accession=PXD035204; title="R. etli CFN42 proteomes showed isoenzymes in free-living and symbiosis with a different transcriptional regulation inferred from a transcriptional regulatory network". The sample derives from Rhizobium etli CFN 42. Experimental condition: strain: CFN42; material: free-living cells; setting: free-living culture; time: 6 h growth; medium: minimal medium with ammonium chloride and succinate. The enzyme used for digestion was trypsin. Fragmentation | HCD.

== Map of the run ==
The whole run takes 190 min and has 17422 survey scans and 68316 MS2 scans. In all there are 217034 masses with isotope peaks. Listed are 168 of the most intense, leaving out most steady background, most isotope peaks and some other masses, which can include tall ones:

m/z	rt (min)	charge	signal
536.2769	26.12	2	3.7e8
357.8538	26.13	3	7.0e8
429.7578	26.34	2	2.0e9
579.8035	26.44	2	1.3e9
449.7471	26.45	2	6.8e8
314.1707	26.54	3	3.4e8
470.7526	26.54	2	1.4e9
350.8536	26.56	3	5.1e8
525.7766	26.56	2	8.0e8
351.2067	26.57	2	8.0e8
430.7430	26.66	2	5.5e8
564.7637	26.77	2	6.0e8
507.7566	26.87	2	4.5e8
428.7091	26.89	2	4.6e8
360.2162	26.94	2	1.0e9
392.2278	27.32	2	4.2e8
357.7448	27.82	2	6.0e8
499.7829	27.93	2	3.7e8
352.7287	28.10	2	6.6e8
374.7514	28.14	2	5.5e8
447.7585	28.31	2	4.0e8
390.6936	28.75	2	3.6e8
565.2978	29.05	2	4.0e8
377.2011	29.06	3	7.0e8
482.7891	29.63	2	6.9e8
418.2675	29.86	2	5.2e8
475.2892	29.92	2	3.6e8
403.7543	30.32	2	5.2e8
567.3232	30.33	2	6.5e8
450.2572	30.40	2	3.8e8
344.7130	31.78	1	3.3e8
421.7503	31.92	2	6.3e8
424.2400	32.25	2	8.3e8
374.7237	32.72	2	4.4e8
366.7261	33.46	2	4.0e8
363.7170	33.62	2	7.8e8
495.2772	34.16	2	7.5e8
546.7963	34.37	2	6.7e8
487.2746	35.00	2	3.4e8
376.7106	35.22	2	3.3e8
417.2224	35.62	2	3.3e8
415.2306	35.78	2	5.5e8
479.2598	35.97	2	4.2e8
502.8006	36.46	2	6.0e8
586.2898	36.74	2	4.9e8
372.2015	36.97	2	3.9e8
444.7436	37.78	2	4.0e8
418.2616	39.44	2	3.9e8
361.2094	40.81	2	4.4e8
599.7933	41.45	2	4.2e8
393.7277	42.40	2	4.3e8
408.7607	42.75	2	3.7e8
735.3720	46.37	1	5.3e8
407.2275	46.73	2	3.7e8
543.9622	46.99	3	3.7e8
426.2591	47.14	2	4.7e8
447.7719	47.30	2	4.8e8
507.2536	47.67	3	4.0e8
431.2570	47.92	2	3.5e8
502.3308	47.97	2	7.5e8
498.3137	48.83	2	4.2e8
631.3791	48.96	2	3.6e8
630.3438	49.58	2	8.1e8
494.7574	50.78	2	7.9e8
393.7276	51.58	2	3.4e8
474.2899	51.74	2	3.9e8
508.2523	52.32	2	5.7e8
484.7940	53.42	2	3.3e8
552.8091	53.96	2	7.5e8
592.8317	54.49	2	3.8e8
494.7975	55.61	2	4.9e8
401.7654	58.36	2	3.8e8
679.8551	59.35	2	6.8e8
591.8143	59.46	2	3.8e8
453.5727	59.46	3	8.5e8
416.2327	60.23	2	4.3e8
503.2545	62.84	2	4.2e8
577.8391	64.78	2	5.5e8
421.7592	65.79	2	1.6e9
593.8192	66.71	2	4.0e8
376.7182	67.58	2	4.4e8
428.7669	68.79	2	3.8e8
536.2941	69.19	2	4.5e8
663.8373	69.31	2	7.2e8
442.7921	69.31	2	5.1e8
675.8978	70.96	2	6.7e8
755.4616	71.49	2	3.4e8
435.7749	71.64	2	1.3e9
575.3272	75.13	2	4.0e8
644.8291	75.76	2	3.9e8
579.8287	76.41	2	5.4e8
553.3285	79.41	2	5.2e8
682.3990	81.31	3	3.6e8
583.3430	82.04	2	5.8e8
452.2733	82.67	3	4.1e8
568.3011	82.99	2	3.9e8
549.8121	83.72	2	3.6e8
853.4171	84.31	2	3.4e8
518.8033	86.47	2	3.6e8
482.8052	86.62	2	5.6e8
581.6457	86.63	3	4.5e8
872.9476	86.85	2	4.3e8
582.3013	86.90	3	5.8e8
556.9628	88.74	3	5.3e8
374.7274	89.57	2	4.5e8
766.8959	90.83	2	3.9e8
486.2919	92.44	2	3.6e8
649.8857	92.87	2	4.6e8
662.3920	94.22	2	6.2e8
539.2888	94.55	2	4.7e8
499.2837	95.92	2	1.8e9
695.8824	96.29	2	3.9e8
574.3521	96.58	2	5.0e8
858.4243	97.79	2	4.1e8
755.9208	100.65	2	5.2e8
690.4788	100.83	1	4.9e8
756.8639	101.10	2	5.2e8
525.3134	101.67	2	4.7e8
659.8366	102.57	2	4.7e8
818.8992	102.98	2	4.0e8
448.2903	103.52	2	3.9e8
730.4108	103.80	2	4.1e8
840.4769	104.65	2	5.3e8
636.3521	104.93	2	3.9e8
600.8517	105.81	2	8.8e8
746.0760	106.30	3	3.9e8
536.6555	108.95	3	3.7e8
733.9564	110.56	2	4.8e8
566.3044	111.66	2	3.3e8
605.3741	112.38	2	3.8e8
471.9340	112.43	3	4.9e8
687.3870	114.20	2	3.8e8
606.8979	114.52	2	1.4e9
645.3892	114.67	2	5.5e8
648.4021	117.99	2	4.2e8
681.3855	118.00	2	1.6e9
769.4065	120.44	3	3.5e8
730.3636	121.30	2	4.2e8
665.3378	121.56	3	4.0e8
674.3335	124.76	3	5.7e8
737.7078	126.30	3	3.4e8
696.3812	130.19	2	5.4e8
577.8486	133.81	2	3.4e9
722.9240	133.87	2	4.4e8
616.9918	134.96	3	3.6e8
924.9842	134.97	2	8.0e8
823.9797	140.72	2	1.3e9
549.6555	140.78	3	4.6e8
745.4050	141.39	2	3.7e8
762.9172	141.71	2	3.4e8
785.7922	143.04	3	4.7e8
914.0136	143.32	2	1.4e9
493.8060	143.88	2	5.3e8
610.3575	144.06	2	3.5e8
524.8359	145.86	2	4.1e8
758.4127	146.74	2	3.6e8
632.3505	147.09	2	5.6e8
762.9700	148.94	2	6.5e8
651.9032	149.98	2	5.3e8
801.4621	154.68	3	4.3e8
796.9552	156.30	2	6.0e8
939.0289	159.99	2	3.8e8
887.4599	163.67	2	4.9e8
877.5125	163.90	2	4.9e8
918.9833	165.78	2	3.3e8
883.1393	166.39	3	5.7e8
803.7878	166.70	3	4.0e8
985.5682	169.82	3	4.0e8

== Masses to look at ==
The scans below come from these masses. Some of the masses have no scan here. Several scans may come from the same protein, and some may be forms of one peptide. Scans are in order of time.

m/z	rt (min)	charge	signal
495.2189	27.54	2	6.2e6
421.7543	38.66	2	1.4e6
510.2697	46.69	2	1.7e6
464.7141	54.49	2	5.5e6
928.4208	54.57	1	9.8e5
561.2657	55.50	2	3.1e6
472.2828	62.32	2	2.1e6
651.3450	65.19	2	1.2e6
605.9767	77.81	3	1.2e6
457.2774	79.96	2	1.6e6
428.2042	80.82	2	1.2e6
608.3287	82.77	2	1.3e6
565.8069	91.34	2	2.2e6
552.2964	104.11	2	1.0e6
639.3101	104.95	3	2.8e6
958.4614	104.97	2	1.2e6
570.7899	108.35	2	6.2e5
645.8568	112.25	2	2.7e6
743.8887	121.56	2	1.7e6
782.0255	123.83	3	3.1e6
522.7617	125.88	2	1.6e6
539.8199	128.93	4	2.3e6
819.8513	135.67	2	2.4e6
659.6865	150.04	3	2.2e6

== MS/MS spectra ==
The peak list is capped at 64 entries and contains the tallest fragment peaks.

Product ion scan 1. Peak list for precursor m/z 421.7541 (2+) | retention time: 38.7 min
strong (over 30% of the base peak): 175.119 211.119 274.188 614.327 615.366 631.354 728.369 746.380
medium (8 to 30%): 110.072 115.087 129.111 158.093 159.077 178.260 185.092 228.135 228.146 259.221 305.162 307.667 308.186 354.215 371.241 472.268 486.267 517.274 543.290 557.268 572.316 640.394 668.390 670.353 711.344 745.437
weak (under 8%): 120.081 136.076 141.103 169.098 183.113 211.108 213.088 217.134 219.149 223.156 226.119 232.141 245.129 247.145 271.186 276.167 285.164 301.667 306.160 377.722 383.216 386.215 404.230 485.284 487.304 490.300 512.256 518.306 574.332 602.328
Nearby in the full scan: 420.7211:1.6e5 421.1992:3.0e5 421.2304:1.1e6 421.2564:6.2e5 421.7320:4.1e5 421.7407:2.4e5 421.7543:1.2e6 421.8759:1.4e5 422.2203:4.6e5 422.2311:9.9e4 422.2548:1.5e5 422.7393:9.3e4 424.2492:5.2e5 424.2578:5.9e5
Identified fragments: 175.119 y1, 274.188 y2, 371.241 y3, 518.306 y4, 615.366 y5, 308.186 y5++, 228.146 b2, 472.268 b4, 285.164 b5++, 668.390 b6, 158.093 y1-NH3, 354.215 y3-NH3, 377.722 y6-NH3++, 211.119 b2-NH3, 640.394 a6, 120.081 immonium F
Possible sequences: {"ARPFPVR": "medium"}
From: Phospholipase D (cls, Q2K0M3), if the peptide is right
Probable co-eluting peptide: INAGPDVR (2+), giving 228.135 b2, 486.267 y4, 543.290 y5, 614.327 y6, 728.369 y7

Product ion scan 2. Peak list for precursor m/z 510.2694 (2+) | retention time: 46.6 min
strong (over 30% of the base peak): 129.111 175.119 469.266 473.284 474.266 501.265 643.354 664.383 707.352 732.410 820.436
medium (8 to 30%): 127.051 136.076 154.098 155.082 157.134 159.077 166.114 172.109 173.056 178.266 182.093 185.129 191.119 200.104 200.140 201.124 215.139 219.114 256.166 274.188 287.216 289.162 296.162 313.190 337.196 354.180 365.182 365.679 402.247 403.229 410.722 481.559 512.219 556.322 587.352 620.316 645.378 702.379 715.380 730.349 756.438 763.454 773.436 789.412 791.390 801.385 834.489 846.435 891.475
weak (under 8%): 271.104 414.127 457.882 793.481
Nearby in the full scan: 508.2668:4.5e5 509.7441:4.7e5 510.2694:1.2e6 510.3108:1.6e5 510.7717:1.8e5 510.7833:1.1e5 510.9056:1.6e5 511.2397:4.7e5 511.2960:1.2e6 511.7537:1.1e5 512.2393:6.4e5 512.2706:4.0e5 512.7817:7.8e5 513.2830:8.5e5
Identified fragments: 175.119 y1, 289.162 y2, 402.247 y3, 473.284 y4, 620.316 y5, 707.352 y6, 354.180 y6++, 820.436 y7, 410.722 y7++, 891.475 y8, 200.104 b2, 313.190 b3, 556.322 y5-CH4SO, 643.354 y6-CH4SO, 756.438 y7-CH4SO, 182.093 b2-H2O, 296.162 b3-NH3, 172.109 a2, 501.265 parent-H2O++
Possible sequences: {"QALSM[Oxidation]AINR": "high"}
From: Oligopeptide ABC transporter, substrate-binding protein (oppA, Q2K5M4)

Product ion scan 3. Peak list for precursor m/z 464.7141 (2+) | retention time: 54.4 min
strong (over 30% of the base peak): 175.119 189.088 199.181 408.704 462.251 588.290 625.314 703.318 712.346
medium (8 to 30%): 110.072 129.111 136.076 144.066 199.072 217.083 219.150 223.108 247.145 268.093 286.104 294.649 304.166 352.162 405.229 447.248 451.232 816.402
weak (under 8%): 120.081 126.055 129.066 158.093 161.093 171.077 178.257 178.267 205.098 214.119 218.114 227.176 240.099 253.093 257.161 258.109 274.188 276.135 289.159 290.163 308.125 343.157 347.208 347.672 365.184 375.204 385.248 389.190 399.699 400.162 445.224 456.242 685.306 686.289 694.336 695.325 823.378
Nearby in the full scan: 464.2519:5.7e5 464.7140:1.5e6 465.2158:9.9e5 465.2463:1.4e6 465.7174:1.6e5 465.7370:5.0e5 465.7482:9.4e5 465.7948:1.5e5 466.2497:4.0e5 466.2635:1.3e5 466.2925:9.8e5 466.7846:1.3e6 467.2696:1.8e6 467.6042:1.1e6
Identified fragments: 175.119 y1, 274.188 y2, 405.229 y3, 462.251 y4, 625.314 y5, 712.346 y6, 217.083 b2, 158.093 y1-NH3, 257.161 y2-NH3, 445.224 y4-NH3, 694.336 y6-H2O, 695.325 y6-NH3, 347.672 y6-H2O++, 199.072 b2-H2O, 286.104 b3-H2O, 189.088 a2, 308.125 internal-SYG, 136.076 immonium Y
Possible sequences: {"DTSYGMVR": "high"}
From: Peptide methionine sulfoxide reductase MsrB (msrB, Q2KAT4)
Probable co-eluting peptide: LLDHFER (2+), giving 227.176 b2, 451.232 y3, 588.290 y4, 703.318 y5, 816.402 y6

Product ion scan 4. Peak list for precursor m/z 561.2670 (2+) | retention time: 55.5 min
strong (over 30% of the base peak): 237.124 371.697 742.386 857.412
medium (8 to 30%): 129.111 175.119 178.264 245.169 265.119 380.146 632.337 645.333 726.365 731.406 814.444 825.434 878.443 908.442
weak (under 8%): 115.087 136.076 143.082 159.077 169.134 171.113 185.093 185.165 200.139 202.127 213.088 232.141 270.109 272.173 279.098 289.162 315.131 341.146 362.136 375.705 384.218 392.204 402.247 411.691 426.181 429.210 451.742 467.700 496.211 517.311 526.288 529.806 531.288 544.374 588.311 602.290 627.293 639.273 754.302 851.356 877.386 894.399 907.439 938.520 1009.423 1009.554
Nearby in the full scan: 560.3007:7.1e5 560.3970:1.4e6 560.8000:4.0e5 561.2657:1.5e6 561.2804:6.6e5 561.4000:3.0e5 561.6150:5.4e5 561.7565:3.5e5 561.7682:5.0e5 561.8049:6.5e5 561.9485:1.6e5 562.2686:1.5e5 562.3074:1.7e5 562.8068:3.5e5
Identified fragments: 175.119 y1, 232.141 y2, 289.162 y3, 402.247 y4, 531.288 y5, 588.311 y6, 645.333 y7, 742.386 y8, 371.697 y8++, 857.412 y9, 429.210 y9++, 265.119 b2, 380.146 b3, 362.136 b3-H2O, 237.124 a2, 171.113 internal-IG, 185.093 internal-DP-CO, 213.088 internal-DP, 270.109 internal-DPG, 279.098 internal-YD, 341.146 internal-PGGE, 136.076 immonium Y
Possible sequences: {"TYDPGGEIGGR": "high"}
From: Anhydro-N-acetylmuramic acid kinase (anmK, Q2K7Z9)
Probable co-eluting peptide: AAADTGADAIVVSNHGGR (3+), giving 143.082 b2, 627.293 y6, 726.365 y7, 825.434 y8, 938.520 y9, 1009.554 y10

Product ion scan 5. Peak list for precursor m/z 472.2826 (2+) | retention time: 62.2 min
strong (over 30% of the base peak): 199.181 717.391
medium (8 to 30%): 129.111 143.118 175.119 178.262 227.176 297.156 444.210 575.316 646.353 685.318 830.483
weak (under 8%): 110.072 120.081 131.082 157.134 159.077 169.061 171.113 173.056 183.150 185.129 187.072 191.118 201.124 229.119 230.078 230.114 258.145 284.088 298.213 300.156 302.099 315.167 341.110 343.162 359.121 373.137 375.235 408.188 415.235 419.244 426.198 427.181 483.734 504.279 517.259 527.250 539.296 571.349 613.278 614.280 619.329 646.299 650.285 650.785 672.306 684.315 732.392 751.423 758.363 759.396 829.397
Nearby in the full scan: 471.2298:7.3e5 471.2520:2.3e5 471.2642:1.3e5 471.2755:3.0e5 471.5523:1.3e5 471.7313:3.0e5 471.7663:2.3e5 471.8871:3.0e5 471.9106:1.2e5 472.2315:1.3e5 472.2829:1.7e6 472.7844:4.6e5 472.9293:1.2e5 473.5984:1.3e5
Identified fragments: 175.119 y1, 375.235 y3, 504.279 y4, 575.316 y5, 646.353 y6, 717.391 y7, 227.176 b2, 298.213 b3, 315.167 y6-NH3++, 199.181 a2, 157.134 internal-LA-CO, 185.129 internal-LA, 201.124 internal-VT, 229.119 internal-EV, 300.156 internal-AEV, 343.162 internal-AAAE
Possible sequences: {"ILAAAEVTR": "high"}
From: Helicase protein (helO, Q2KE46)

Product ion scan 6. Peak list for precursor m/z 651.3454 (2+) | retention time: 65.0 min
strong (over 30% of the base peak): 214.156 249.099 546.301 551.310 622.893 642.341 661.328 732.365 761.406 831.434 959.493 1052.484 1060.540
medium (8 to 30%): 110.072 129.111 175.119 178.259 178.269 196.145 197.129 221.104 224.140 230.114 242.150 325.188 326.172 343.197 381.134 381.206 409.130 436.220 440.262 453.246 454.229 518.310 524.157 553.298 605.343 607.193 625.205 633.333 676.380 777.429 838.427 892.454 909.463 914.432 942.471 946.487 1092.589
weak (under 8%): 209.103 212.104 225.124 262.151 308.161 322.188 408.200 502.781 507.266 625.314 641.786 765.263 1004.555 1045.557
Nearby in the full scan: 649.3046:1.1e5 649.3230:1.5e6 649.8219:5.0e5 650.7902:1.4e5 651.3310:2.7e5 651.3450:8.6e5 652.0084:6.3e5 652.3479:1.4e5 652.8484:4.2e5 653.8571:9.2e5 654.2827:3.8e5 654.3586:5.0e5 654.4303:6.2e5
Identified fragments: 175.119 y1, 262.151 y2, 546.301 y5, 661.328 y6, 732.365 y7, 831.434 y8, 959.493 y9, 1060.540 y10, 242.150 b2, 343.197 b3, 942.471 y9-NH3, 224.140 b2-H2O, 225.124 b2-NH3, 325.188 b3-H2O, 326.172 b3-NH3, 453.246 b4-H2O, 454.229 b4-NH3, 553.298 b5-NH3, 214.156 a2, 642.341 parent-H2O++, 212.104 internal-TQ-H2O, 230.114 internal-TQ
Possible sequences: {"QLTQVADGNLSR": "high"}
From: Sensory box/GGDEF family protein (RHE_CH03616, Q2K465)
Probable co-eluting peptide: AAGHAVISMAVGQPSHPAPR (3+), giving 408.200 b5, 440.262 y4, 507.266 b6, 761.406 y7, 838.427 b9, 909.463 b10, 946.487 y9, 1045.557 y10

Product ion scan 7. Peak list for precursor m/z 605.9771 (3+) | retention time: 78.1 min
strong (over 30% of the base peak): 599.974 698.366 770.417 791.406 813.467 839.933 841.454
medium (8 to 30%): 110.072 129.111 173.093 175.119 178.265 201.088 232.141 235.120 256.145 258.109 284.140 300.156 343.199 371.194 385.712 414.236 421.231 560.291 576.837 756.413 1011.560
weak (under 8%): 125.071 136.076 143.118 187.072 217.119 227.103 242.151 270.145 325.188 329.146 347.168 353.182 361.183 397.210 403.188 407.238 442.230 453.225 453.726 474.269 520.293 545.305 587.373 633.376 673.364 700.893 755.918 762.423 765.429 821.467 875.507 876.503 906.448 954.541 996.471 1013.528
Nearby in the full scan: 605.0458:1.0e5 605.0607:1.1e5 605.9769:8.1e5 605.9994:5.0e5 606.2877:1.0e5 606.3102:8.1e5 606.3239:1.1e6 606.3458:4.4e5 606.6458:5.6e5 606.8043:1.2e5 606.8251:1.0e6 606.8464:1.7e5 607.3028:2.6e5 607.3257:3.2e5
Identified fragments: 175.119 y1, 474.269 y4, 1013.528 y9, 698.366 y12++, 791.406 y13++, 839.933 y14++, 560.291 y14+++, 235.120 b2, 403.188 b3-H2O, 599.974 parent-H2O+++, 173.093 internal-EA-CO, 201.088 internal-EA, 227.103 internal-PE, 256.145 internal-PW-CO, 284.140 internal-PW, 300.156 internal-PTT, 110.072 immonium H
Possible sequences: {"HPWPERPEEALPTTR": "fairly high"}
From: Helicase protein (helO, Q2KE46)

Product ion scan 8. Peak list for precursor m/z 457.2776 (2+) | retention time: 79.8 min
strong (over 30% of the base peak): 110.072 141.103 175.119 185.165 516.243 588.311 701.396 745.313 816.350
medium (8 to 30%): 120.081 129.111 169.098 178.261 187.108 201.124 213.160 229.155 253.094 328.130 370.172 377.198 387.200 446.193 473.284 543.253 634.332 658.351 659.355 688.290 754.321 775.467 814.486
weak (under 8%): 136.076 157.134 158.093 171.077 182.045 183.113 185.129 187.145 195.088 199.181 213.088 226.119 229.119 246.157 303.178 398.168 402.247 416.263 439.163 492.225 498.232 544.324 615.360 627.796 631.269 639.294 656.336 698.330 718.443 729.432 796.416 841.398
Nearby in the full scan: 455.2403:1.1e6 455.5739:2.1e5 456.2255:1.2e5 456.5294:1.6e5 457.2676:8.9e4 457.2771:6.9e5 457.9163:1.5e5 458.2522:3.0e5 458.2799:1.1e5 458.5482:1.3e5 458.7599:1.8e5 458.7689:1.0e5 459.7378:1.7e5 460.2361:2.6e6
Identified fragments: 175.119 y1, 246.157 y2, 303.178 y3, 402.247 y4, 473.284 y5, 588.311 y6, 701.396 y7, 814.486 y8, 213.160 b2, 158.093 y1-NH3, 185.165 a2
Possible sequences: {"VLIDAVGAR": "high"}
From: Phospholipase D (cls, Q2K0M3)
Probable co-eluting peptide: DM[Oxidation]TIHDFDMAR (3+), giving 377.198 y3, 492.225 y4, 639.294 y5, 754.321 y6

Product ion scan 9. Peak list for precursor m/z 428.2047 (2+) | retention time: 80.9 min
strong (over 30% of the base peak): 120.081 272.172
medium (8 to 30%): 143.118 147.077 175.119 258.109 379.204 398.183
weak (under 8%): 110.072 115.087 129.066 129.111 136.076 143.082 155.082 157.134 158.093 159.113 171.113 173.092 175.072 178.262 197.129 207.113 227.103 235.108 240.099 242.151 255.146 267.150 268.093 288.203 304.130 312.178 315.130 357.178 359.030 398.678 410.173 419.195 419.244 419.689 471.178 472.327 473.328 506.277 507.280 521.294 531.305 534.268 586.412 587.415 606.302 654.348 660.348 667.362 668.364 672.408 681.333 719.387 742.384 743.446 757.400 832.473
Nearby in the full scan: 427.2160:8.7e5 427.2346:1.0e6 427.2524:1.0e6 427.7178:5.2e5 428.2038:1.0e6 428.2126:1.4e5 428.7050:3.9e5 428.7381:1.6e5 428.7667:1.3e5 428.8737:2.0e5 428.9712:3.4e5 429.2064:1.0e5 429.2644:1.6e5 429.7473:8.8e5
Identified fragments: 175.119 y1, 272.172 y2, 534.268 y4, 681.333 y5, 175.072 b2, 158.093 y1-NH3, 255.146 y2-NH3, 304.130 b3-H2O, 147.077 a2, 419.195 parent-H2O++, 419.689 parent-NH3++, 207.113 internal-SF-CO, 235.108 internal-SF, 410.173 internal-FFD, 120.081 immonium F
Possible sequences: {"SSFFDPR": "fairly high"}
From: Hypothetical conserved membrane protein (RHE_CH02216, Q2K839)

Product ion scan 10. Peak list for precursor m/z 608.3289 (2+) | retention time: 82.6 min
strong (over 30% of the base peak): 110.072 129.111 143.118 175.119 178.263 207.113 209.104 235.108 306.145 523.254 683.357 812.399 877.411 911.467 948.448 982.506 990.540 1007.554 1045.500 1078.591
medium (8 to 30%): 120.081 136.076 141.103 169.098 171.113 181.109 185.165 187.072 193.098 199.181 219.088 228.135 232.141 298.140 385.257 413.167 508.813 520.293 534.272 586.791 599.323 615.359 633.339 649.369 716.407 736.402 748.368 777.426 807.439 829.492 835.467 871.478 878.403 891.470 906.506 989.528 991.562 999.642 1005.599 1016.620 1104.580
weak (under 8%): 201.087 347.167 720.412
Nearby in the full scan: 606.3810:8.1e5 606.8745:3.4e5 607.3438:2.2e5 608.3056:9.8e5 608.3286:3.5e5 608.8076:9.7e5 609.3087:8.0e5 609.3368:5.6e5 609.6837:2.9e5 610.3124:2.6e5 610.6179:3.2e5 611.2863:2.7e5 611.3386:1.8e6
Identified fragments: 175.119 y1, 736.402 y6, 835.467 y7, 906.506 y8, 1007.554 y9, 1078.591 y10, 209.104 b2, 181.109 a2, 599.323 parent-H2O++, 110.072 immonium H, 120.081 immonium F
Possible sequences: {"HATAVTAFLER": "high"}
From: Anhydro-N-acetylmuramic acid kinase (anmK, Q2K7Z9)

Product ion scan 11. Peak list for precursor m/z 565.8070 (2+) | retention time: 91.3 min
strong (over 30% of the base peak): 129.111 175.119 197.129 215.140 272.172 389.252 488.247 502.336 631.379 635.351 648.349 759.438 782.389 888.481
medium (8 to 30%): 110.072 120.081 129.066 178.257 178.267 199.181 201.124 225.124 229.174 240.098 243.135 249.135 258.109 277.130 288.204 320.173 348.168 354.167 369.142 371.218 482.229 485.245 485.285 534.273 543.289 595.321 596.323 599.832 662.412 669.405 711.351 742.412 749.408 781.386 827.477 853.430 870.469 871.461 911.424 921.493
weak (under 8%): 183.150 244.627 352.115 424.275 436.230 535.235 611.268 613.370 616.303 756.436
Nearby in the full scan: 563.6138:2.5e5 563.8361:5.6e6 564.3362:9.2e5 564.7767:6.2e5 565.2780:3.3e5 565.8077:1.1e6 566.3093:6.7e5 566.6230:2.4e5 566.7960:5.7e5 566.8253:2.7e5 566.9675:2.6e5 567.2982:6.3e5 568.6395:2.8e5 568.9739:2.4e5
Identified fragments: 175.119 y1, 288.204 y2, 389.252 y3, 502.336 y4, 631.379 y5, 759.438 y6, 888.481 y7, 243.135 b2, 613.370 y5-H2O, 742.412 y6-NH3, 371.218 y6-H2O++, 870.469 y7-H2O, 871.461 y7-NH3, 436.230 y7-NH3++, 225.124 b2-H2O, 354.167 b3-H2O, 482.229 b4-H2O, 611.268 b5-H2O, 215.140 a2, 240.098 internal-EQ-H2O, 258.109 internal-EQ
Possible sequences: {"EIEQELTLR": "high"}
From: Anhydro-N-acetylmuramic acid kinase (anmK, Q2K7Z9)

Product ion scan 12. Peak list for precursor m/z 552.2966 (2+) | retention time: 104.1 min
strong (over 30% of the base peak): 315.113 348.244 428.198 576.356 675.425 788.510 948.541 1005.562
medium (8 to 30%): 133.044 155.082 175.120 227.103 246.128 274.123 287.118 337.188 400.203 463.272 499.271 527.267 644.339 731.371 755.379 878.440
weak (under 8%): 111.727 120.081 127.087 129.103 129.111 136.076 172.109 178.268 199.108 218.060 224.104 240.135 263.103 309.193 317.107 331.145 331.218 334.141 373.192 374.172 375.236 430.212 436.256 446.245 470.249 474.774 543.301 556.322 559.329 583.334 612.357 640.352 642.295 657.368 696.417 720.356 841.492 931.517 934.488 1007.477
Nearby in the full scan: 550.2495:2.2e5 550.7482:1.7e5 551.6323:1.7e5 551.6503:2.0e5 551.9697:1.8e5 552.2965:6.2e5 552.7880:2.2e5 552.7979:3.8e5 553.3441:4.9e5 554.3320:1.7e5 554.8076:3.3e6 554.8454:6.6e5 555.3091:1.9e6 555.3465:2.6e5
Identified fragments: 175.120 y1, 556.322 y5, 657.368 y6, 841.492 y8, 263.103 b2, 334.141 b3, 470.249 y9-NH3++, 120.081 immonium F
Possible sequences: {"FDALTGLPNR": "low"}
From: Sensory box/GGDEF family protein (RHE_CH03616, Q2K465), if the peptide is right

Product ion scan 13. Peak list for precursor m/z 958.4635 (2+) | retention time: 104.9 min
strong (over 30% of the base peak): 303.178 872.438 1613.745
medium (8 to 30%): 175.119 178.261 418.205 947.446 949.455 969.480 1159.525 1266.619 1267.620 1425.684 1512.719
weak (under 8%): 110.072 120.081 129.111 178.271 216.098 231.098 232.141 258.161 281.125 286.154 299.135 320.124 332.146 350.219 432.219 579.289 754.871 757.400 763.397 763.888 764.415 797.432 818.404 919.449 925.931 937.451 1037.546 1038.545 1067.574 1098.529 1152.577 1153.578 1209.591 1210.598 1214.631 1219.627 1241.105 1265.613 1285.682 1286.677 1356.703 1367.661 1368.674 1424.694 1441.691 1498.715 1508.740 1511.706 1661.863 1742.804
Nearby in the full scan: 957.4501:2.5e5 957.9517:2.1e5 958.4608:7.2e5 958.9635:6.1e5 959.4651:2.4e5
Identified fragments: 175.119 y1, 303.178 y3, 418.205 y4, 818.404 y8, 947.446 y9, 1159.525 y11, 872.438 y16++, 320.124 b3, 757.400 b7, 969.480 b9, 1098.529 b10, 1498.715 b14, 1613.745 b15, 286.154 y3-NH3, 1508.740 y14-NH3, 754.871 y14-NH3++, 949.455 parent-H2O++, 120.081 immonium F
Possible sequences: {"GDFAPLRPDEASLEDGAR": "high"}
From: Anhydro-N-acetylmuramic acid kinase (anmK, Q2K7Z9)

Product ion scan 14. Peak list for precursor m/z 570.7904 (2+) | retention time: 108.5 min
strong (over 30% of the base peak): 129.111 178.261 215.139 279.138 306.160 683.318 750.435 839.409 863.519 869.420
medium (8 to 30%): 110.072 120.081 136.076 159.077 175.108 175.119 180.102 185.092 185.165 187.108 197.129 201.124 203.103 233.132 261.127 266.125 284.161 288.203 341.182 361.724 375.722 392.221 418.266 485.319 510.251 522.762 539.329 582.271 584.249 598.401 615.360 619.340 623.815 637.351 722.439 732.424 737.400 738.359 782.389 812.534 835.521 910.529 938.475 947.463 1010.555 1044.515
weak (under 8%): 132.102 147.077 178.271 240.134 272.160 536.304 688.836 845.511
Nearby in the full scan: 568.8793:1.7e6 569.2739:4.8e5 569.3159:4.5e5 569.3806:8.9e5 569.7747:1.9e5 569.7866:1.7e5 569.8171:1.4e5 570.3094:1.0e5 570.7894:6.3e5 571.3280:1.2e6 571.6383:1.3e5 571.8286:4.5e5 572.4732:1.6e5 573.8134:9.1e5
Identified fragments: 175.119 y1, 306.160 y2, 584.249 y4, 683.318 y5, 782.389 y6, 869.420 y7, 159.077 b2, 272.160 b3, 341.182 b4-H2O, 136.076 immonium Y
Possible sequences: {"TGLSVVYDMR": "medium", "TGISVVYDMR": "very low"}
From: Anhydro-N-acetylmuramic acid kinase (anmK, Q2K7Z9)

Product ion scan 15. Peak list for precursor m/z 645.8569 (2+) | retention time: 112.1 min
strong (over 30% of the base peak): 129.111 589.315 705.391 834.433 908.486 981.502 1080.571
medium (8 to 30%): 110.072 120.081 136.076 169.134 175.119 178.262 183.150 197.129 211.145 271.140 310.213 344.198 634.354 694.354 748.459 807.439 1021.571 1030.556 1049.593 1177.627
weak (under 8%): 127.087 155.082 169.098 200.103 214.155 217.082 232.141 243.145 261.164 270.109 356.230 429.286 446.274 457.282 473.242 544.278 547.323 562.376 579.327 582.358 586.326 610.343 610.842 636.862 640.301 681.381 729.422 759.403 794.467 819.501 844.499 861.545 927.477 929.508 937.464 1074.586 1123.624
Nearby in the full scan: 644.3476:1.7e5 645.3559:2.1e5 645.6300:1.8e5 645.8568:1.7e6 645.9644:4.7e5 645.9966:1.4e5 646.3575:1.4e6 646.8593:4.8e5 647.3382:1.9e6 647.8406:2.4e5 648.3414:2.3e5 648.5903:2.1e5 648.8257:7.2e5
Identified fragments: 175.119 y1, 446.274 y4, 547.323 y5, 634.354 y6, 705.391 y7, 834.433 y8, 981.502 y9, 1080.571 y10, 1177.627 y11, 589.315 y11++, 211.145 b2, 310.213 b3, 457.282 b4, 586.326 b5, 344.198 y7-H2O++, 183.150 a2, 429.286 a4, 169.134 internal-PV-CO, 197.129 internal-PV, 473.242 internal-PVFE, 544.278 internal-PVFEA, 120.081 immonium F
Possible sequences: {"LPVFEASTGITR": "high"}
From: Helicase protein (helO, Q2KE46)

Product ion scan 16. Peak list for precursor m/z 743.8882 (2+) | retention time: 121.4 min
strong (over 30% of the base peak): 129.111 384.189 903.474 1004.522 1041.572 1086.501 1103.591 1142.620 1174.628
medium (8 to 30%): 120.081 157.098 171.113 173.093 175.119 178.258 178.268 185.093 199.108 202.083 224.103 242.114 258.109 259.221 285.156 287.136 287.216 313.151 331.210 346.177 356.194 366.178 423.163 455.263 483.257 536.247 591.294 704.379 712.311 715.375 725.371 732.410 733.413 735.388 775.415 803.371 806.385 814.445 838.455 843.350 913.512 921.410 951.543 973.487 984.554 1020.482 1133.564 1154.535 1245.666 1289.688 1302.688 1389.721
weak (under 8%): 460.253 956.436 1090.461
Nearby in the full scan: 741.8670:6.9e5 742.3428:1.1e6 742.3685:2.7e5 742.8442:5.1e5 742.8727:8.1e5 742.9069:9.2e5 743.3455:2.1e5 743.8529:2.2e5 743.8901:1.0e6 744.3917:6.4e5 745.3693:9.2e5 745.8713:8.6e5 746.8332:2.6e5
Identified fragments: 175.119 y1, 331.210 y3, 460.253 y4, 591.294 y5, 704.379 y6, 775.415 y7, 903.474 y8, 1004.522 y9, 1103.591 y10, 1174.628 y11, 1245.666 y12, 1302.688 y13, 1389.721 y14, 185.093 b2, 242.114 b3, 313.151 b4, 384.189 b5, 483.257 b6, 224.103 b3-H2O, 366.178 b5-H2O, 157.098 a2, 285.156 a4, 356.194 a5, 455.263 a6, 171.113 internal-AV, 287.136 internal-SGAA
Possible sequences: {"PSGAAVTQALMEGVR": "high"}
From: Helicase protein (helO, Q2KE46)

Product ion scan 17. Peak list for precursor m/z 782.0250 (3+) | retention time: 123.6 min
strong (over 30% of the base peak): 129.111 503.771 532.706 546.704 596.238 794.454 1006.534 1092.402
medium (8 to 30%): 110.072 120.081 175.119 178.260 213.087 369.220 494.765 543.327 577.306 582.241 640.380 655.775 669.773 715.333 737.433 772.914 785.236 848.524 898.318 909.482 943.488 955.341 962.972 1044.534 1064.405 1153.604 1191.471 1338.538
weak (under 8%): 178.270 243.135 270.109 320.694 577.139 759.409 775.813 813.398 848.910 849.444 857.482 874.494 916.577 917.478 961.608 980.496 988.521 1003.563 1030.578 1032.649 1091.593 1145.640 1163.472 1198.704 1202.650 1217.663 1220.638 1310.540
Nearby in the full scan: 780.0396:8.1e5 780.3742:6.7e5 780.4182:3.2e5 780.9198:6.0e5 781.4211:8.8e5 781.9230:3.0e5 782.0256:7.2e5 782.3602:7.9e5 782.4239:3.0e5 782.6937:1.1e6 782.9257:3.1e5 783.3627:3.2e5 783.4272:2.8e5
Identified fragments: 175.119 y1, 543.327 y5, 640.380 y6, 320.694 y6++, 737.433 y7, 369.220 y7++, 794.454 y8, 909.482 y9, 1006.534 y10, 503.771 y10++, 1153.604 y11, 577.306 y11++, 577.139 b5, 785.236 b7, 898.318 b8, 955.341 b9, 1092.402 b10, 546.704 b10++, 1191.471 b11, 596.238 b11++, 1338.538 b12, 669.773 b12++, 775.813 b14++, 988.521 y10-H2O, 494.765 y10-H2O++, 1064.405 a10, 1163.472 a11, 1310.540 a12, 213.087 internal-PD, 270.109 internal-PDG, 110.072 immonium H, 120.081 immonium F
Possible sequences: {"C[Pyro-carbamidomethyl]GTC[Carbamidomethyl]DAHLGHVFPDGPPPTGLR": "medium"}
From: Peptide methionine sulfoxide reductase MsrB (msrB, Q2KAT4), if the peptide is right

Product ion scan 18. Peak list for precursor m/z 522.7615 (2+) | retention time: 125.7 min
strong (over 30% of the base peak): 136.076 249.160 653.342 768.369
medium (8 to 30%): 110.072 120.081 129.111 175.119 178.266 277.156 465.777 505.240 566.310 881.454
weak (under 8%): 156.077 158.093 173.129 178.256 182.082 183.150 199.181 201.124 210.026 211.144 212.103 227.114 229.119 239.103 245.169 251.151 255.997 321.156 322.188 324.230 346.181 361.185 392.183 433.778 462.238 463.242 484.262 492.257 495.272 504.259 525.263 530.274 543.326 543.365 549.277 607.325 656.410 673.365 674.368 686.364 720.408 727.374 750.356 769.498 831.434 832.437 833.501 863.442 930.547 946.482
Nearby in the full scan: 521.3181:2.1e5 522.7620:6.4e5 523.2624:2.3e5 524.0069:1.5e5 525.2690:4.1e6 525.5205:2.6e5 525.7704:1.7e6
Identified fragments: 175.119 y1, 322.188 y2, 566.310 y4, 653.342 y5, 768.369 y6, 881.454 y7, 277.156 b2, 392.183 b3, 158.093 y1-NH3, 750.356 y6-H2O, 863.442 y7-H2O, 249.160 a2, 201.124 internal-LD-CO, 229.119 internal-LD, 120.081 immonium F, 136.076 immonium Y
Possible sequences: {"YLDSPFFR": "high"}
From: Anhydro-N-acetylmuramic acid kinase (anmK, Q2K7Z9)

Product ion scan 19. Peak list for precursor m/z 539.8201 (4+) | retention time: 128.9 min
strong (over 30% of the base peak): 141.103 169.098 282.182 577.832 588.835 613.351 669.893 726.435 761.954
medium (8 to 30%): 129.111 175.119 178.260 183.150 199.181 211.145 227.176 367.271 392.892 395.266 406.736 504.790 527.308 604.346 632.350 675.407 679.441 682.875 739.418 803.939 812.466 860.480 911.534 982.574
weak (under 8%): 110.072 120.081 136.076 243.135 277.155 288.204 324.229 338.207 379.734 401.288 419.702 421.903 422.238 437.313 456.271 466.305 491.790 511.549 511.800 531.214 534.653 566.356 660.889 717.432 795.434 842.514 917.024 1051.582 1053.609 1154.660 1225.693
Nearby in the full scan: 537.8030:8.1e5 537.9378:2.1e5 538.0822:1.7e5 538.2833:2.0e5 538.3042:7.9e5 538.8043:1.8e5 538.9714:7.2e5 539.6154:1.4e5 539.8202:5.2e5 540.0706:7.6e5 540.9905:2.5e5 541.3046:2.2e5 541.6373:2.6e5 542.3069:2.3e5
Identified fragments: 175.119 y1, 504.790 y8++, 588.835 y10++, 392.892 y10+++, 632.350 y11++, 421.903 y11+++, 682.875 y12++, 739.418 y13++, 803.939 y14++, 860.480 y15++, 917.024 y16++, 511.549 y18++++, 211.145 b2, 324.229 b3, 437.313 b4, 679.441 b6, 982.574 b18-H2O++, 183.150 a2, 566.356 internal-PLLLE, 110.072 immonium H, 422.238 y11+++ M+1, 511.800 y18++++ M+1
Possible sequences: {"LPLLLELTSPAHRPIQTTR": "high"}
From: Helicase protein (helO, Q2KE46)

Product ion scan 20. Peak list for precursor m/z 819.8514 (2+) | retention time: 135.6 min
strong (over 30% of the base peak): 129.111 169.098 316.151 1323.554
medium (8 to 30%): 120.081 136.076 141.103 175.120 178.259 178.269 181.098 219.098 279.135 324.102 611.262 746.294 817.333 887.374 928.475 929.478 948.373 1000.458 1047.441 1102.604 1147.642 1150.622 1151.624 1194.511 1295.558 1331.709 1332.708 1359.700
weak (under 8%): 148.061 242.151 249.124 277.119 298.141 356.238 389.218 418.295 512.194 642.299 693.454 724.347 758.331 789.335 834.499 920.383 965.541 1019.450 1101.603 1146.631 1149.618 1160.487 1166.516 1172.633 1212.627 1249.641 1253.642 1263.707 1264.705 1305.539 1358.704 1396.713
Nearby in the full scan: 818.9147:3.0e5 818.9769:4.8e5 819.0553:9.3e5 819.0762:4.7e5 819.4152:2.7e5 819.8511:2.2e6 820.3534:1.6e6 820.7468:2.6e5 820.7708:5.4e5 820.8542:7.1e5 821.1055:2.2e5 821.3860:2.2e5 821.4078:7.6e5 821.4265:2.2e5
Identified fragments: 148.061 y1, 219.098 y2, 316.151 y3, 324.102 b2, 746.294 b6, 817.333 b7, 948.373 b8, 1047.441 b9, 1194.511 b10, 1323.554 b11, 298.141 y3-H2O, 1305.539 b11-H2O, 789.335 a7, 920.383 a8, 1019.450 a9, 1166.516 a10, 1295.558 a11, 141.103 internal-PA-CO, 169.098 internal-PA, 249.124 internal-FE-CO, 277.119 internal-FE, 120.081 immonium F, 136.076 immonium Y
Possible sequences: {"YC[Carbamidomethyl]IN[Deamidated]GHAMVFEPAE": "fairly high"}
From: Peptide methionine sulfoxide reductase MsrB (msrB, Q2KAT4)

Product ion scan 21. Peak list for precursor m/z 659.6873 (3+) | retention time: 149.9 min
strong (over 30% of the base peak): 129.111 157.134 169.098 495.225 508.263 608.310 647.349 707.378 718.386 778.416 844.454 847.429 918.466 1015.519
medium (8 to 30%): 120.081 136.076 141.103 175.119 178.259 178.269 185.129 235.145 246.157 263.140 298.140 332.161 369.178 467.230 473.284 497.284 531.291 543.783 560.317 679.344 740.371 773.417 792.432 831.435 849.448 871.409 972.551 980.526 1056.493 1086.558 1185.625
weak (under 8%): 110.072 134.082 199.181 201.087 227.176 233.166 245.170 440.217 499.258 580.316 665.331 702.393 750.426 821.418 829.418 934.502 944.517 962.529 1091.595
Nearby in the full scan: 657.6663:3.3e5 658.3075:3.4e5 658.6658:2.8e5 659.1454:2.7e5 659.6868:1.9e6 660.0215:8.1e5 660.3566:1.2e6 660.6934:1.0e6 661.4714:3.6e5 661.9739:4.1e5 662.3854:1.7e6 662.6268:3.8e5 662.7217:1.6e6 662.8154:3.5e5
Identified fragments: -
Possible sequences: unknown

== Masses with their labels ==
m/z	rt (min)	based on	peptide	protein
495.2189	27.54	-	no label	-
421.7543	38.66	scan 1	ARPFPVR (uncertain)	cls, if the peptide is right
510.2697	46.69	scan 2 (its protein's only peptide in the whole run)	QALSM[Oxidation]AINR	oppA (rests on one peptide)
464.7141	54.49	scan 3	DTSYGMVR	msrB
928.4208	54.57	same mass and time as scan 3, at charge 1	DTSYGMVR	msrB
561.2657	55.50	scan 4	TYDPGGEIGGR	anmK
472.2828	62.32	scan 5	ILAAAEVTR	helO
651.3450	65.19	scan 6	QLTQVADGNLSR	Sensory box/GGDEF family protein (Q2K465)
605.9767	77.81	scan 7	HPWPERPEEALPTTR	helO
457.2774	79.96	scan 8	VLIDAVGAR	cls
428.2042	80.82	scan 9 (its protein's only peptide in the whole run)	SSFFDPR	Hypothetical conserved membrane protein (Q2K839) (rests on one peptide)
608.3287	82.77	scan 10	HATAVTAFLER	anmK
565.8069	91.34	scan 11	EIEQELTLR	anmK
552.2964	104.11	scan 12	FDALTGLPNR (uncertain)	Sensory box/GGDEF family protein (Q2K465), if the peptide is right
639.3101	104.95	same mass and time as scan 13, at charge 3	GDFAPLRPDEASLEDGAR	anmK
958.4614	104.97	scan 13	GDFAPLRPDEASLEDGAR	anmK
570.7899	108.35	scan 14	TGLSVVYDMR (I or L uncertain)	anmK
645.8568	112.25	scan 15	LPVFEASTGITR	helO
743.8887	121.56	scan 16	PSGAAVTQALMEGVR	helO
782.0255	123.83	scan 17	C[Pyro-carbamidomethyl]GTC[Carbamidomethyl]DAHLGHVFPDGPPPTGLR (uncertain)	msrB, if the peptide is right
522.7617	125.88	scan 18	YLDSPFFR	anmK
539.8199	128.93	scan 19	LPLLLELTSPAHRPIQTTR	helO
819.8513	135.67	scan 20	YC[Carbamidomethyl]IN[Deamidated]GHAMVFEPAE	msrB
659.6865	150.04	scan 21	no label	-

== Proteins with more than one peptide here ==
- Scans 3 and 20: 2 peptides of Peptide methionine sulfoxide reductase MsrB (msrB, Q2KAT4). These scans cover residues 90-97 and 124-137 of its 137 residues. Scan 17 may belong here too.
- Scans 4, 10, 11, 13, 14 and 18: 6 peptides of Anhydro-N-acetylmuramic acid kinase (anmK, Q2K7Z9). These scans cover residues 72-91, 131-140, 215-225, 236-243 and 253-270 of its 370 residues.
- Scans 5, 7, 15, 16 and 19: 5 peptides of Helicase protein (helO, Q2KE46). These scans cover residues 302-313, 561-569, 616-630, 759-777 and 801-815 of its 821 residues.